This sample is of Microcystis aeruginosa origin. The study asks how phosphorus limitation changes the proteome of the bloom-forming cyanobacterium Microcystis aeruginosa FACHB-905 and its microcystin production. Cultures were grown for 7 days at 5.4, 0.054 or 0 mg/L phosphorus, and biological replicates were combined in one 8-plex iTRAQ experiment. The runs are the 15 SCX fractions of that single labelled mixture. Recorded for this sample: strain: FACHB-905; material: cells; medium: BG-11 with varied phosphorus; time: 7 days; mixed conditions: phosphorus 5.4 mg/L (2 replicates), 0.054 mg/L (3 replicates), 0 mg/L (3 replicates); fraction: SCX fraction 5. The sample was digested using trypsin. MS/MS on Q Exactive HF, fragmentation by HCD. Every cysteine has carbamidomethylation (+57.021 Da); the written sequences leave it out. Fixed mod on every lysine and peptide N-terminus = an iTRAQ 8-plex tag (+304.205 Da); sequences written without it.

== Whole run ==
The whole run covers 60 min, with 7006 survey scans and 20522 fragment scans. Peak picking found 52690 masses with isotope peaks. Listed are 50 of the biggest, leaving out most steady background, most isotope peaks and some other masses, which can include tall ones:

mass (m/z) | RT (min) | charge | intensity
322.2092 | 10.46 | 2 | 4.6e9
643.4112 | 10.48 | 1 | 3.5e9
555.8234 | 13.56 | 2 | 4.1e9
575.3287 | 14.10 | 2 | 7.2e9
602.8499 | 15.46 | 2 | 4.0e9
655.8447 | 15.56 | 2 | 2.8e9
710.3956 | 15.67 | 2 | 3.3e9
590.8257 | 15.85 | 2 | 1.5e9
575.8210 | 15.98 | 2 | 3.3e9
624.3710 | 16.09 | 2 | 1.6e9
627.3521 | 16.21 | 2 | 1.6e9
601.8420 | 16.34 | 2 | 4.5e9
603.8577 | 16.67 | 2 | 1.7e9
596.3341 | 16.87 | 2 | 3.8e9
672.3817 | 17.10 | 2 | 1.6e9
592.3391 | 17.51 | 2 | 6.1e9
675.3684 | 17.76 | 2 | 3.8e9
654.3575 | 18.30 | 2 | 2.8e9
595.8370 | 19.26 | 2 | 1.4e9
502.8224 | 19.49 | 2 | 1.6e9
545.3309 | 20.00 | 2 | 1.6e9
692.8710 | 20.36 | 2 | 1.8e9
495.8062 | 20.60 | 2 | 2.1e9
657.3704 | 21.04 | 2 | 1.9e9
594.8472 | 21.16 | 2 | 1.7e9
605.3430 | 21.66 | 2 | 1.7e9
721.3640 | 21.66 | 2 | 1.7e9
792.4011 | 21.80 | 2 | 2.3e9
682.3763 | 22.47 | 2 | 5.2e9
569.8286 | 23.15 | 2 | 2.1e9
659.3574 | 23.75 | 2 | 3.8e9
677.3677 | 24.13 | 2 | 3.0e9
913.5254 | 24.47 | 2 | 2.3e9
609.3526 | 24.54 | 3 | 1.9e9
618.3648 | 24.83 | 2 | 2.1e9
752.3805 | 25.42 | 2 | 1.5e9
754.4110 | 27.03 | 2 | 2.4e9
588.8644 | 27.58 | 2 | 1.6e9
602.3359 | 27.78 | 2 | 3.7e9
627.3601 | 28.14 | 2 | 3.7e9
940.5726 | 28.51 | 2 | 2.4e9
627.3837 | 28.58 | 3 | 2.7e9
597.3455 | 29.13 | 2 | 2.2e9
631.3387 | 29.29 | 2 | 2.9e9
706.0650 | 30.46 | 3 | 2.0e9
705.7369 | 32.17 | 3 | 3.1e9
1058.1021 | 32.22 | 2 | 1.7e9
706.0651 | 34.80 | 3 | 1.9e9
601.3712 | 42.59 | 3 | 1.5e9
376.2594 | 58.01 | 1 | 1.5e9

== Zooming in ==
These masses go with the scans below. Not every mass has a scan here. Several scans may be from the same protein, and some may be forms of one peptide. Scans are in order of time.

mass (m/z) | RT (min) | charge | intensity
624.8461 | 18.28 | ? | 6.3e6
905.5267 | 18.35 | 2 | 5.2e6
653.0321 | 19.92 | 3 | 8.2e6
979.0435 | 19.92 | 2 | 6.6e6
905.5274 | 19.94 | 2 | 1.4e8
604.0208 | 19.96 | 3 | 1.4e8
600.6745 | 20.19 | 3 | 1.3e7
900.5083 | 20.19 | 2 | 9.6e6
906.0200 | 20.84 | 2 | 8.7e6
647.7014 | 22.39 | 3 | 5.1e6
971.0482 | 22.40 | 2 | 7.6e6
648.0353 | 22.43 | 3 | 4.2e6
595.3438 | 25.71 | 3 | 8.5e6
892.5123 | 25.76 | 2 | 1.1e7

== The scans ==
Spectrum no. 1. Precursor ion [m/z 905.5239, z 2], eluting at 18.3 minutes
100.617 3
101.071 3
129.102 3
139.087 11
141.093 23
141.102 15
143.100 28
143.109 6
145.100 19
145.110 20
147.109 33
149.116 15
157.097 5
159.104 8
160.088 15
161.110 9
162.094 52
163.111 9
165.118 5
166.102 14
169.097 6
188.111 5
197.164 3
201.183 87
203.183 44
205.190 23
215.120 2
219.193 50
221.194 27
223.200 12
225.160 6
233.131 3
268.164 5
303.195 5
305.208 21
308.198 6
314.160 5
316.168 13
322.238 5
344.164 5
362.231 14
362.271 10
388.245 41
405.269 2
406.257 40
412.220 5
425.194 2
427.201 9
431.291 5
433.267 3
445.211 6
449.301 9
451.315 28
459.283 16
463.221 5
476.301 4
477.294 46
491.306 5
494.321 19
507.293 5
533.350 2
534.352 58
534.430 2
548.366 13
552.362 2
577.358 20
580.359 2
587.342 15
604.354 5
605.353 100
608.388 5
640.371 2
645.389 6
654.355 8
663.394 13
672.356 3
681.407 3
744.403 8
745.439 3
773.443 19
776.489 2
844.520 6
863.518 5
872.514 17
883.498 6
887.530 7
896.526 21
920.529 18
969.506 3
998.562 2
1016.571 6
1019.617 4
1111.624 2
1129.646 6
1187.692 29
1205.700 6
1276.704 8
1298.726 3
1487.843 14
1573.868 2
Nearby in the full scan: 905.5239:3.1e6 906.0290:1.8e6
Peak labels: 101.071 (imm(Q)) | 268.164 (internal PAV) | 305.208 (tag ion) | 406.257 (b(1)+) | 412.220 (internal PAVGS) | 449.301 (a(2)+) | 451.315 (y(1)+) | 459.283 (b(2)-H2O+) | 477.294 (b(2)+) | 534.352 (y(2)-H2O+) | 552.362 (y(2)+) | 577.358 (a(3)+) | 587.342 (b(3)-H2O+) | 605.353 (b(3)+) | 663.394 (y(3)-H2O+) | 681.407 (y(3)+) | 773.443 (b(5)+) | 844.520 (a(6)+) | 863.518 (y(5)-H2O+) | 872.514 (b(6)+) | 896.526 (parent-H2O++) | 920.529 (y(6)-H2O+) | 998.562 (b(8)-H2O+) | 1016.571 (b(8)+) | 1111.624 (b(9)-H2O+) | 1129.646 (b(9)+) | 1187.692 (y(9)-H2O+) | 1205.700 (y(9)+)
Candidate peptides:
  TAQPAVGSIETK, probability 99%

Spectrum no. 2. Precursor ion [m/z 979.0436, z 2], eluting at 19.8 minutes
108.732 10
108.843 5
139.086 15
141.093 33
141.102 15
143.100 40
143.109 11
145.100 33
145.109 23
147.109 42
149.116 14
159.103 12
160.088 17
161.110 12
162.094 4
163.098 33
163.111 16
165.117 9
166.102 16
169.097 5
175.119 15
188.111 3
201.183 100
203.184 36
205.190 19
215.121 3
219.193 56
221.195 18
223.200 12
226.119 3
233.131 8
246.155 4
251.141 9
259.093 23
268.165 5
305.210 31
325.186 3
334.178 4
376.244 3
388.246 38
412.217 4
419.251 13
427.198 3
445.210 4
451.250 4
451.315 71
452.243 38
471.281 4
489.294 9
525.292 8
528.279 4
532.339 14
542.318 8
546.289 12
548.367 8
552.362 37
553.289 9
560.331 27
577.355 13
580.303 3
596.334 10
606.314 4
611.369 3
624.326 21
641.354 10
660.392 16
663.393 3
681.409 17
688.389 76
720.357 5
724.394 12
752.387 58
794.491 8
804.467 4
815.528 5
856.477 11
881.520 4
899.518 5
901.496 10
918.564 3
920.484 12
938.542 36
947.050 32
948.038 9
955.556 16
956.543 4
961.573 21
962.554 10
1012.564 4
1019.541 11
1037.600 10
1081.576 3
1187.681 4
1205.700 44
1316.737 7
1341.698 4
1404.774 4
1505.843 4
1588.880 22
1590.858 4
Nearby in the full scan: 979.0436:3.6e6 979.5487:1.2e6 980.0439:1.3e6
Relative to scan 1, the neutral mass is about 147.04 Da heavier. Recurring here: that scan's y(1)+, y(2)+, y(3)+ and y(9)+. Moved by the same mass: scan 1's b(1)+ to 553.289 (b(2)+ here), b(2)+ to 624.326 (b(3)+ here), b(3)+ to 752.387 (b(4)+ here), b(5)+ to 920.484 (b(6)+ here), b(6)+ to 1019.541 (b(7)+ here).
Peak labels: 268.165 (internal PAV) | 305.210 (tag ion) | 325.186 (internal PAVG) | 412.217 (internal PAVGS) | 451.315 (y(1)+) | 452.243 (b(1)+) | 489.294 (b(2)-CH4SO+) | 525.292 (a(2)+) | 552.362 (y(2)+) | 553.289 (b(2)+) | 560.331 (b(3)-CH4SO+) | 596.334 (a(3)+) | 606.314 (b(3)-H2O+) | 624.326 (b(3)+) | 663.393 (y(3)-H2O+) | 681.409 (y(3)+) | 688.389 (b(4)-CH4SO+) | 724.394 (a(4)+) | 752.387 (b(4)+) | 794.491 (y(4)+) | 856.477 (b(6)-CH4SO+) | 881.520 (y(5)+) | 920.484 (b(6)+) | 938.542 (y(6)+) | 1012.564 (b(8)-CH4SO+) | 1019.541 (b(7)+) | 1037.600 (y(7)+) | 1187.681 (y(9)-H2O+) | 1205.700 (y(9)+) | 1316.737 (y(10)-NH3+) | 1404.774 (y(11)+) | 1505.843 (y(12)+)
Candidate peptides:
  M[+15.9949]TAQPAVGSIETK, probability 99%

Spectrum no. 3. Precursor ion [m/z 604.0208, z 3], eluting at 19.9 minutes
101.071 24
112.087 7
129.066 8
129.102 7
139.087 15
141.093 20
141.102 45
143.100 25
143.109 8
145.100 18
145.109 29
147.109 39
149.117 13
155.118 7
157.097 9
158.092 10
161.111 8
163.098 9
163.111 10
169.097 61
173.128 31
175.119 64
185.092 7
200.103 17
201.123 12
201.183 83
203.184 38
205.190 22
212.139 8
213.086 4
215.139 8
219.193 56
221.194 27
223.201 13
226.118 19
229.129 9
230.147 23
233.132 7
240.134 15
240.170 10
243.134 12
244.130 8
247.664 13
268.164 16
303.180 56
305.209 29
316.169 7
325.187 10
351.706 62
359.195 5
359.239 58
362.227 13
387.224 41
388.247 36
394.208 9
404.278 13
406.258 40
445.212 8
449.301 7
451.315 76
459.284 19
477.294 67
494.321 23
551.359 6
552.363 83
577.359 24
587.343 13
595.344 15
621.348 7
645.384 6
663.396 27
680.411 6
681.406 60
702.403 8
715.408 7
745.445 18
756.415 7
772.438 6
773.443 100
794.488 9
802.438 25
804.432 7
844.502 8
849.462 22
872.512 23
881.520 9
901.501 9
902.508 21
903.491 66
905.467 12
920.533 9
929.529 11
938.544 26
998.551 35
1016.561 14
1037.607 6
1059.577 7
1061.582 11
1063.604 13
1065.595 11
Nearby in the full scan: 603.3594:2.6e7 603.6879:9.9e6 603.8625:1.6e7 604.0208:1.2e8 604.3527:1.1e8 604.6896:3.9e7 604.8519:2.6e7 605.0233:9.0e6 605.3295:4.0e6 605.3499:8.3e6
Same neutral mass as scan 1, at another charge, but 2 min later. Shared peaks include that scan's b(1)+, b(2)+, b(5)+, b(6)+, b(8)+, y(1)+, y(2)+ and y(3)+.
Peak labels: 101.071 (imm(Q)) | 226.118 (internal VGS-H2O) | 244.130 (internal VGS) | 268.164 (internal PAV) | 305.209 (tag ion) | 325.187 (internal PAVG) | 406.258 (b(1)+) | 449.301 (a(2)+) | 451.315 (y(1)+) | 459.284 (b(2)-H2O+) | 477.294 (b(2)+) | 552.363 (y(2)+) | 577.359 (a(3)+) | 587.343 (b(3)-H2O+) | 663.396 (y(3)-H2O+) | 681.406 (y(3)+) | 702.403 (b(4)+) | 745.445 (a(5)+) | 756.415 (b(5)-NH3+) | 773.443 (b(5)+) | 794.488 (y(4)+) | 872.512 (b(6)+) | 881.520 (y(5)+) | 920.533 (y(6)-H2O+) | 929.529 (b(7)+) | 938.544 (y(6)+) | 998.551 (b(8)-H2O+) | 1016.561 (b(8)+) | 1037.607 (y(7)+)
Candidate peptides:
  TAQPAVGSIETK, probability 99%

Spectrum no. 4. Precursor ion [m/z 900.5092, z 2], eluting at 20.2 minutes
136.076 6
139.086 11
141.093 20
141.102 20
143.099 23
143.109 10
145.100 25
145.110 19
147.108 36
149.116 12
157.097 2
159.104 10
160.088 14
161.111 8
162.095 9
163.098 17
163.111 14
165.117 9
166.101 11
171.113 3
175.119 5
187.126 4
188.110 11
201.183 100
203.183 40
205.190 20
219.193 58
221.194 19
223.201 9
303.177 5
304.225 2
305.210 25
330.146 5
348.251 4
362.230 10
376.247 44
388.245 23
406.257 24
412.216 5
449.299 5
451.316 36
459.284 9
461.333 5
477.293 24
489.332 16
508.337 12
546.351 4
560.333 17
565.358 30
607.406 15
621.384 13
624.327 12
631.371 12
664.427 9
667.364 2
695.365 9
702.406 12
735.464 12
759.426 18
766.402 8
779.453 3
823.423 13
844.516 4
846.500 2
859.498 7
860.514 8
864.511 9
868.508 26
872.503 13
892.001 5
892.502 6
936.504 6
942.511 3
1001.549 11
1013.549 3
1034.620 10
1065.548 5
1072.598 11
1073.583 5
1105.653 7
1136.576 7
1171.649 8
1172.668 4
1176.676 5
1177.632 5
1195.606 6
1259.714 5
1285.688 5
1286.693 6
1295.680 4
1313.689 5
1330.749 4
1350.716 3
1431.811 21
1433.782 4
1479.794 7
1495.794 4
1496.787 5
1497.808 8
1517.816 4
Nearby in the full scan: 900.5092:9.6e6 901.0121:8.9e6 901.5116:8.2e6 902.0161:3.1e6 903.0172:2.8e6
Peak labels: 305.210 (tag ion) | 406.257 (b(1)+) | 449.299 (a(2)+) | 451.316 (y(1)+) | 459.284 (b(2)-H2O+) | 477.293 (b(2)+) | 560.333 (b(3)-CH4SO+) | 565.358 (y(2)+) | 624.327 (b(3)+) | 631.371 (b(4)-CH4SO+) | 664.427 (y(3)+) | 695.365 (b(4)+) | 702.406 (b(5)-CH4SO+) | 735.464 (y(4)+) | 759.426 (b(6)-CH4SO+) | 766.402 (b(5)+) | 823.423 (b(6)+) | 846.500 (y(5)-H2O+) | 864.511 (y(5)+) | 868.508 (parent-CH4SO++) | 872.503 (b(7)-CH4SO+) | 892.001 (parent-NH3++) | 892.502 (parent-NH3++ 13C) | 936.504 (b(7)+) | 1001.549 (b(8)-CH4SO+) | 1034.620 (y(7)+) | 1065.548 (b(8)+) | 1105.653 (y(8)+) | 1136.576 (b(9)+) | 1171.649 (b(10)-CH4SO+) | 1176.676 (y(9)+) | 1259.714 (y(10)-CH4SO+) | 1330.749 (y(11)-CH4SO+)
Candidate peptides:
  TAM[+15.9949]AAGIEAVNK, probability 99%

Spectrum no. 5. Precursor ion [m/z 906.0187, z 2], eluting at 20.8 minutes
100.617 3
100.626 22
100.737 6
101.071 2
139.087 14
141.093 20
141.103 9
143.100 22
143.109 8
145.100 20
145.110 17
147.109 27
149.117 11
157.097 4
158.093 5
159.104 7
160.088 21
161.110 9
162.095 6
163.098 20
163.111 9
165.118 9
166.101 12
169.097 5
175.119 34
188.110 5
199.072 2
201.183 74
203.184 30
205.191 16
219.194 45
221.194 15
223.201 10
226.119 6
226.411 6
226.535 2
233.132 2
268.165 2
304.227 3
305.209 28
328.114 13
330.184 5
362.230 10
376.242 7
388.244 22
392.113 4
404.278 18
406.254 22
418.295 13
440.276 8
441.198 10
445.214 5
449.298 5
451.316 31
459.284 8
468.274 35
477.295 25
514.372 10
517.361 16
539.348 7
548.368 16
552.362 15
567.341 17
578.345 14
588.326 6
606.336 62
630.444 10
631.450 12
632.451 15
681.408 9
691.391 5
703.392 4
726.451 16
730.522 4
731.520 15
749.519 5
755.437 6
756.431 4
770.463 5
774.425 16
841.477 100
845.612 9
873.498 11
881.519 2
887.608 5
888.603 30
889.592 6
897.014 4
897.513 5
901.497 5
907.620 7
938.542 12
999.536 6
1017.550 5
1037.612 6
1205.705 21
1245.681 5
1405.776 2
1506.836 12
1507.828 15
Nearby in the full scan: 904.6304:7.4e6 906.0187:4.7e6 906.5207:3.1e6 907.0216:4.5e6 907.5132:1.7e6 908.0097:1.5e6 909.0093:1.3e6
Against scan 3, the neutral mass is about 0.98 Da heavier. The peaks in common include scan 3's b(1)+, b(2)+, y(1)+, y(2)+, y(3)+, y(5)+, y(6)+ and y(7)+. Shifted by that mass: that scan's b(4)+ to 703.392, b(5)+ to 774.425, b(6)+ to 873.498, b(8)+ to 1017.550.
Peak labels: 268.165 (internal PAV) | 305.209 (tag ion) | 406.254 (b(1)+) | 449.298 (a(2)+) | 451.316 (y(1)+) | 459.284 (b(2)-H2O+) | 477.295 (b(2)+) | 552.362 (y(2)+) | 578.345 (a(3)+) | 588.326 (b(3)-H2O+) | 606.336 (b(3)+) | 681.408 (y(3)+) | 703.392 (b(4)+) | 774.425 (b(5)+) | 873.498 (b(6)+) | 881.519 (y(5)+) | 897.014 (parent-H2O++) | 897.513 (parent-NH3++) | 938.542 (y(6)+) | 999.536 (b(8)-H2O+) | 1017.550 (b(8)+) | 1037.612 (y(7)+) | 1205.705 (y(9)+) | 1405.776 (y(11)+)
Candidate peptides:
  TAQ[+0.9840]PAVGSIETK, probability 99%

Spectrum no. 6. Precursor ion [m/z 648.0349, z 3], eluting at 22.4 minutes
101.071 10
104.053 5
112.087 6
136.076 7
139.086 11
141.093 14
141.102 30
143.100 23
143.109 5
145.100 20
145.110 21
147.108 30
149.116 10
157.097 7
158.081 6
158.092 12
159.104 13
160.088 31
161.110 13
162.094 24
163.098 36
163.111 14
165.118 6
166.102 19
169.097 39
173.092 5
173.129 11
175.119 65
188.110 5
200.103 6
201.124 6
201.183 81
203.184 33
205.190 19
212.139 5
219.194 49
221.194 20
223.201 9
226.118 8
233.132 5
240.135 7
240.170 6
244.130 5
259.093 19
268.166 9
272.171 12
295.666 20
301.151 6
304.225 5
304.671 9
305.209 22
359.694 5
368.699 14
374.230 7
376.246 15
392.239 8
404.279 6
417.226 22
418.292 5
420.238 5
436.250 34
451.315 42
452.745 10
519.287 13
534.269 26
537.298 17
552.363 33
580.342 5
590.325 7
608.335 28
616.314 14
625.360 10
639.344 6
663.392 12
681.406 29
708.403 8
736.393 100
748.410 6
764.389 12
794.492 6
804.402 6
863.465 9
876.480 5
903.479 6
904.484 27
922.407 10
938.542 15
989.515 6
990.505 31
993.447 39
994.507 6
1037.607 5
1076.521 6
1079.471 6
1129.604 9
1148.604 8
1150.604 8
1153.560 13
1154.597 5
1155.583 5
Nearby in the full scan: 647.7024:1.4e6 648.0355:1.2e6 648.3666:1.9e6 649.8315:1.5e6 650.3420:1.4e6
Peak labels: 101.071 (imm(Q)) | 104.053 (imm(M)) | 226.118 (internal VGS-H2O) | 244.130 (internal VGS) | 268.166 (internal PAV) | 301.151 (internal TAQ) | 305.209 (tag ion) | 436.250 (b(1)+) | 451.315 (y(1)+) | 519.287 (b(2)-H2O+) | 537.298 (b(2)+) | 552.363 (y(2)+) | 580.342 (a(3)+) | 590.325 (b(3)-H2O+) | 608.335 (b(3)+) | 663.392 (y(3)-H2O+) | 681.406 (y(3)+) | 708.403 (a(4)+) | 736.393 (b(4)+) | 794.492 (y(4)+) | 904.484 (b(6)+) | 938.542 (y(6)+) | 1037.607 (y(7)+)
Candidate peptides:
  MTAQPAVGSIETK isolated at M+1, probability 99%

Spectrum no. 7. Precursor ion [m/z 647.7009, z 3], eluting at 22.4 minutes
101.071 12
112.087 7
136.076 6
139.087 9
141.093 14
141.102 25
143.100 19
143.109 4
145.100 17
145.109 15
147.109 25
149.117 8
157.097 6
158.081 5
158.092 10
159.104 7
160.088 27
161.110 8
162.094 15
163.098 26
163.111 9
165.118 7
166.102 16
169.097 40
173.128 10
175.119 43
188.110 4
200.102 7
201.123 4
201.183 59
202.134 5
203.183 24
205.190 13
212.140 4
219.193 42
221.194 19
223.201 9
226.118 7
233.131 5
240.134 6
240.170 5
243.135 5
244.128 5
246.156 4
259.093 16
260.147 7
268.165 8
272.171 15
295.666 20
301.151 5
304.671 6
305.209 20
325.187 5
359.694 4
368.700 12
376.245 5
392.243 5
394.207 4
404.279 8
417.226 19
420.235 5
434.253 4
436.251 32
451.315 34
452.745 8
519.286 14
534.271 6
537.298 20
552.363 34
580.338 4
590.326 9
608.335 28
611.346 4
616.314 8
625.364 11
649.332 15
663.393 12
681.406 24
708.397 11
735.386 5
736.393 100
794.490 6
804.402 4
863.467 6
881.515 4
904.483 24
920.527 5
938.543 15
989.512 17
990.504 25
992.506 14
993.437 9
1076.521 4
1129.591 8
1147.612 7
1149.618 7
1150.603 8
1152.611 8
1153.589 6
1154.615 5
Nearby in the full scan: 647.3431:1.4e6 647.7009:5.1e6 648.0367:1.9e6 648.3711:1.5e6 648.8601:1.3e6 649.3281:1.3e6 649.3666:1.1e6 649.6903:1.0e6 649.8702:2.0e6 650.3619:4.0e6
Against scan 2, the neutral mass is about 15.99 Da lighter. Shared peaks include scan 2's y(1)+, y(2)+, y(3)+, y(4)+, y(5)+ and y(6)+. Moved by the same mass: scan 2's b(1)+ to 436.251, b(2)+ to 537.298, b(3)+ to 608.335, b(4)+ to 736.393, b(6)+ to 904.483.
Peak labels: 101.071 (imm(Q)) | 226.118 (internal VGS-H2O) | 244.128 (internal VGS) | 268.165 (internal PAV) | 301.151 (internal TAQ) | 305.209 (tag ion) | 325.187 (internal PAVG) | 436.251 (b(1)+) | 451.315 (y(1)+) | 519.286 (b(2)-H2O+) | 537.298 (b(2)+) | 552.363 (y(2)+) | 580.338 (a(3)+) | 590.326 (b(3)-H2O+) | 608.335 (b(3)+) | 663.393 (y(3)-H2O+) | 681.406 (y(3)+) | 708.397 (a(4)+) | 736.393 (b(4)+) | 794.490 (y(4)+) | 881.515 (y(5)+) | 904.483 (b(6)+) | 920.527 (y(6)-H2O+) | 938.543 (y(6)+) | 1129.591 (b(9)-H2O+) | 1147.612 (b(9)+)
Candidate peptides:
  MTAQPAVGSIETK, probability 99%

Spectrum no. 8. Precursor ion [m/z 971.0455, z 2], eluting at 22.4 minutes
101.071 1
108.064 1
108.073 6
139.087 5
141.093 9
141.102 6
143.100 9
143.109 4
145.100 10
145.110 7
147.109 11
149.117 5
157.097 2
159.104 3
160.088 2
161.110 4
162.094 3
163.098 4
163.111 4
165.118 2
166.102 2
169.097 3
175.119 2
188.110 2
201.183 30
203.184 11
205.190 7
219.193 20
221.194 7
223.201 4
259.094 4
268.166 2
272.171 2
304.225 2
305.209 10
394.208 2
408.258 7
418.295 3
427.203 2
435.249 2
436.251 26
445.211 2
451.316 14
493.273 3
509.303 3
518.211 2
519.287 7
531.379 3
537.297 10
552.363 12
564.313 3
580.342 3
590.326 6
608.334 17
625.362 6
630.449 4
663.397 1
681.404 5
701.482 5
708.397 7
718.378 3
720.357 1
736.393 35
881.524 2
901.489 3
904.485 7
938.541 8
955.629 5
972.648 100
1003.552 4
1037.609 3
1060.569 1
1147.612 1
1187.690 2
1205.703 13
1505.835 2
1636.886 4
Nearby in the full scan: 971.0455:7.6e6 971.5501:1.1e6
The same neutral mass as scan 7, at another charge and at about the same time. The peaks in common include scan 7's b(4)+, b(6)+, b(9)+, y(1)+, y(2)+, y(3)+, y(5)+ and y(6)+.
Peak labels: 101.071 (imm(Q)) | 268.166 (internal PAV) | 305.209 (tag ion) | 408.258 (a(1)+) | 436.251 (b(1)+) | 451.316 (y(1)+) | 509.303 (a(2)+) | 519.287 (b(2)-H2O+) | 537.297 (b(2)+) | 552.363 (y(2)+) | 580.342 (a(3)+) | 590.326 (b(3)-H2O+) | 608.334 (b(3)+) | 663.397 (y(3)-H2O+) | 681.404 (y(3)+) | 708.397 (a(4)+) | 718.378 (b(4)-H2O+) | 736.393 (b(4)+) | 881.524 (y(5)+) | 904.485 (b(6)+) | 938.541 (y(6)+) | 1003.552 (b(7)+) | 1037.609 (y(7)+) | 1060.569 (b(8)+) | 1147.612 (b(9)+) | 1187.690 (y(9)-H2O+) | 1205.703 (y(9)+) | 1505.835 (y(12)+)
Candidate peptides:
  MTAQPAVGSIETK, probability 99%

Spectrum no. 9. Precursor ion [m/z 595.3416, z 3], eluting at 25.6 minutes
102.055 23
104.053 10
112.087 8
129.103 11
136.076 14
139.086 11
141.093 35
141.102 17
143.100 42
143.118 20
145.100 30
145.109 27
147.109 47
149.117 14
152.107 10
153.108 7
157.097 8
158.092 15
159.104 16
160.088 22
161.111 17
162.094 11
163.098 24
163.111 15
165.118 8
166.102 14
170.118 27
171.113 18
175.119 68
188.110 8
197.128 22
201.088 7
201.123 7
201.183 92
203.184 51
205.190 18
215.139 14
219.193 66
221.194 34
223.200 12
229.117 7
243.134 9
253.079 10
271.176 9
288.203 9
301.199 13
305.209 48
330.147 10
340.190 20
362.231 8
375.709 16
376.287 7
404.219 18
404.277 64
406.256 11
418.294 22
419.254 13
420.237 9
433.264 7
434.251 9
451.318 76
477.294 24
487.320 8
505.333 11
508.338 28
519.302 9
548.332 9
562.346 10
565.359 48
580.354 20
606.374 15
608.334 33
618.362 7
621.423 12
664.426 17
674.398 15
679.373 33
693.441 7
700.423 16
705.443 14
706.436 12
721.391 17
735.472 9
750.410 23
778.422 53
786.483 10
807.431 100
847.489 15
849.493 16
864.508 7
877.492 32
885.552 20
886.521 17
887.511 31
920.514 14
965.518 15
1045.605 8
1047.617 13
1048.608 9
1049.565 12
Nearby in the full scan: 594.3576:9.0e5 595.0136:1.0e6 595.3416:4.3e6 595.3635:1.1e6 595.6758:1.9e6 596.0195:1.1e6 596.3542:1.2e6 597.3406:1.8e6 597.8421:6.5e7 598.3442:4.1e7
Relative to scan 4, this peptide measures about 16.00 Da lighter. The peaks in common include that scan's b(1)+, b(2)+, y(1)+, y(2)+, y(3)+, y(4)+ and y(5)+. Moved by the same mass: scan 4's b(3)+ to 608.334, b(4)+ to 679.373, b(5)+ to 750.410, b(6)+ to 807.431, b(7)+ to 920.514.
Peak labels: 102.055 (imm(E)) | 104.053 (imm(M)) | 305.209 (tag ion) | 406.256 (b(1)+) | 451.318 (y(1)+) | 477.294 (b(2)+) | 548.332 (y(2)-NH3+) | 565.359 (y(2)+) | 608.334 (b(3)+) | 664.426 (y(3)+) | 679.373 (b(4)+) | 735.472 (y(4)+) | 750.410 (b(5)+) | 807.431 (b(6)+) | 847.489 (y(5)-NH3+) | 864.508 (y(5)+) | 920.514 (b(7)+) | 1049.565 (b(8)+)
Candidate peptides:
  TAMAAGIEAVNK, probability 99%

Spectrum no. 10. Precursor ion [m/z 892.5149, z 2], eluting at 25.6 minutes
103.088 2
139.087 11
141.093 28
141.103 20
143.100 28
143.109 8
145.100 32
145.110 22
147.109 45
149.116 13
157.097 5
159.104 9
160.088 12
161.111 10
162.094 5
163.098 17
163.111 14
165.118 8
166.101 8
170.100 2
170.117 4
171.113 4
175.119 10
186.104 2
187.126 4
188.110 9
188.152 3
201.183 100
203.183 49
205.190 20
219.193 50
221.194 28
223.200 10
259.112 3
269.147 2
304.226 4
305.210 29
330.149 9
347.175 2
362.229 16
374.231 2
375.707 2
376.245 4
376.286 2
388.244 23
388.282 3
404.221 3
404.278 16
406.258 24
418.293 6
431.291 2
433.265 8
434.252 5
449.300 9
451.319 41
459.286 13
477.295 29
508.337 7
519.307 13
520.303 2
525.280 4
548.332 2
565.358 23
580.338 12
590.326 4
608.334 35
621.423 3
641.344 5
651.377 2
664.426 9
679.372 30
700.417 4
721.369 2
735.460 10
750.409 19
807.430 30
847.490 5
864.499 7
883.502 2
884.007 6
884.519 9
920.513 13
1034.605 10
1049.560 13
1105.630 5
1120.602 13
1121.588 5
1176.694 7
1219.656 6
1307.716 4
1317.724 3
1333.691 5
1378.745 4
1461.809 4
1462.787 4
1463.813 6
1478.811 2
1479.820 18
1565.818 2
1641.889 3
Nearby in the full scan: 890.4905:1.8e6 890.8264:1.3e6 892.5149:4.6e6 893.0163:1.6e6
The same neutral mass as scan 9, at another charge and at about the same time. The peaks in common include that scan's b(6)+, b(7)+, b(8)+, y(1)+, y(2)+, y(3)+, y(4)+ and y(5)+.
Peak labels: 305.210 (tag ion) | 406.258 (b(1)+) | 449.300 (a(2)+) | 451.319 (y(1)+) | 459.286 (b(2)-H2O+) | 477.295 (b(2)+) | 548.332 (y(2)-NH3+) | 565.358 (y(2)+) | 580.338 (a(3)+) | 590.326 (b(3)-H2O+) | 608.334 (b(3)+) | 651.377 (a(4)+) | 664.426 (y(3)+) | 679.372 (b(4)+) | 735.460 (y(4)+) | 750.409 (b(5)+) | 807.430 (b(6)+) | 847.490 (y(5)-NH3+) | 864.499 (y(5)+) | 883.502 (parent-H2O++) | 884.007 (parent-NH3++) | 920.513 (b(7)+) | 1034.605 (y(7)+) | 1049.560 (b(8)+) | 1105.630 (y(8)+) | 1120.602 (b(9)+) | 1176.694 (y(9)+) | 1219.656 (b(10)+) | 1307.716 (y(10)+) | 1333.691 (b(11)+) | 1378.745 (y(11)+)
Candidate peptides:
  TAMAAGIEAVNK, probability 99%

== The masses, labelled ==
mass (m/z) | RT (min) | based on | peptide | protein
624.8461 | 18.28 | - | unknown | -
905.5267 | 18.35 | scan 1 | TAQPAVGSIETK | ccmK3
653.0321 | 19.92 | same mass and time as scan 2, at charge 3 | M[+15.9949]TAQPAVGSIETK | ccmK3
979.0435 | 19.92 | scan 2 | M[+15.9949]TAQPAVGSIETK | ccmK3
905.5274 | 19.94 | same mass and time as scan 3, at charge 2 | TAQPAVGSIETK | ccmK3
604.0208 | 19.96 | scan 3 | TAQPAVGSIETK | ccmK3
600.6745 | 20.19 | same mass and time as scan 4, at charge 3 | TAM[+15.9949]AAGIEAVNK | ccmK3
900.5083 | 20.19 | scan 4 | TAM[+15.9949]AAGIEAVNK | ccmK3
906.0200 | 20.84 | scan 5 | TAQ[+0.9840]PAVGSIETK | ccmK3
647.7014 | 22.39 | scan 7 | MTAQPAVGSIETK | ccmK3
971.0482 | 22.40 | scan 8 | MTAQPAVGSIETK | ccmK3
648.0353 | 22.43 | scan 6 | MTAQPAVGSIETK isolated at M+1 | ccmK3
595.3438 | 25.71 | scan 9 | TAMAAGIEAVNK | ccmK3
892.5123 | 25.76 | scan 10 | TAMAAGIEAVNK | ccmK3

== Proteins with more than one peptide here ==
- Scans 1, 2, 3, 4, 5, 6, 7, 8, 9 and 10: 3 peptides of Carboxysome shell protein CcmK (ccmK3, B0JGU5). These scans cover residues 1-13 and 57-68 of its 115 residues.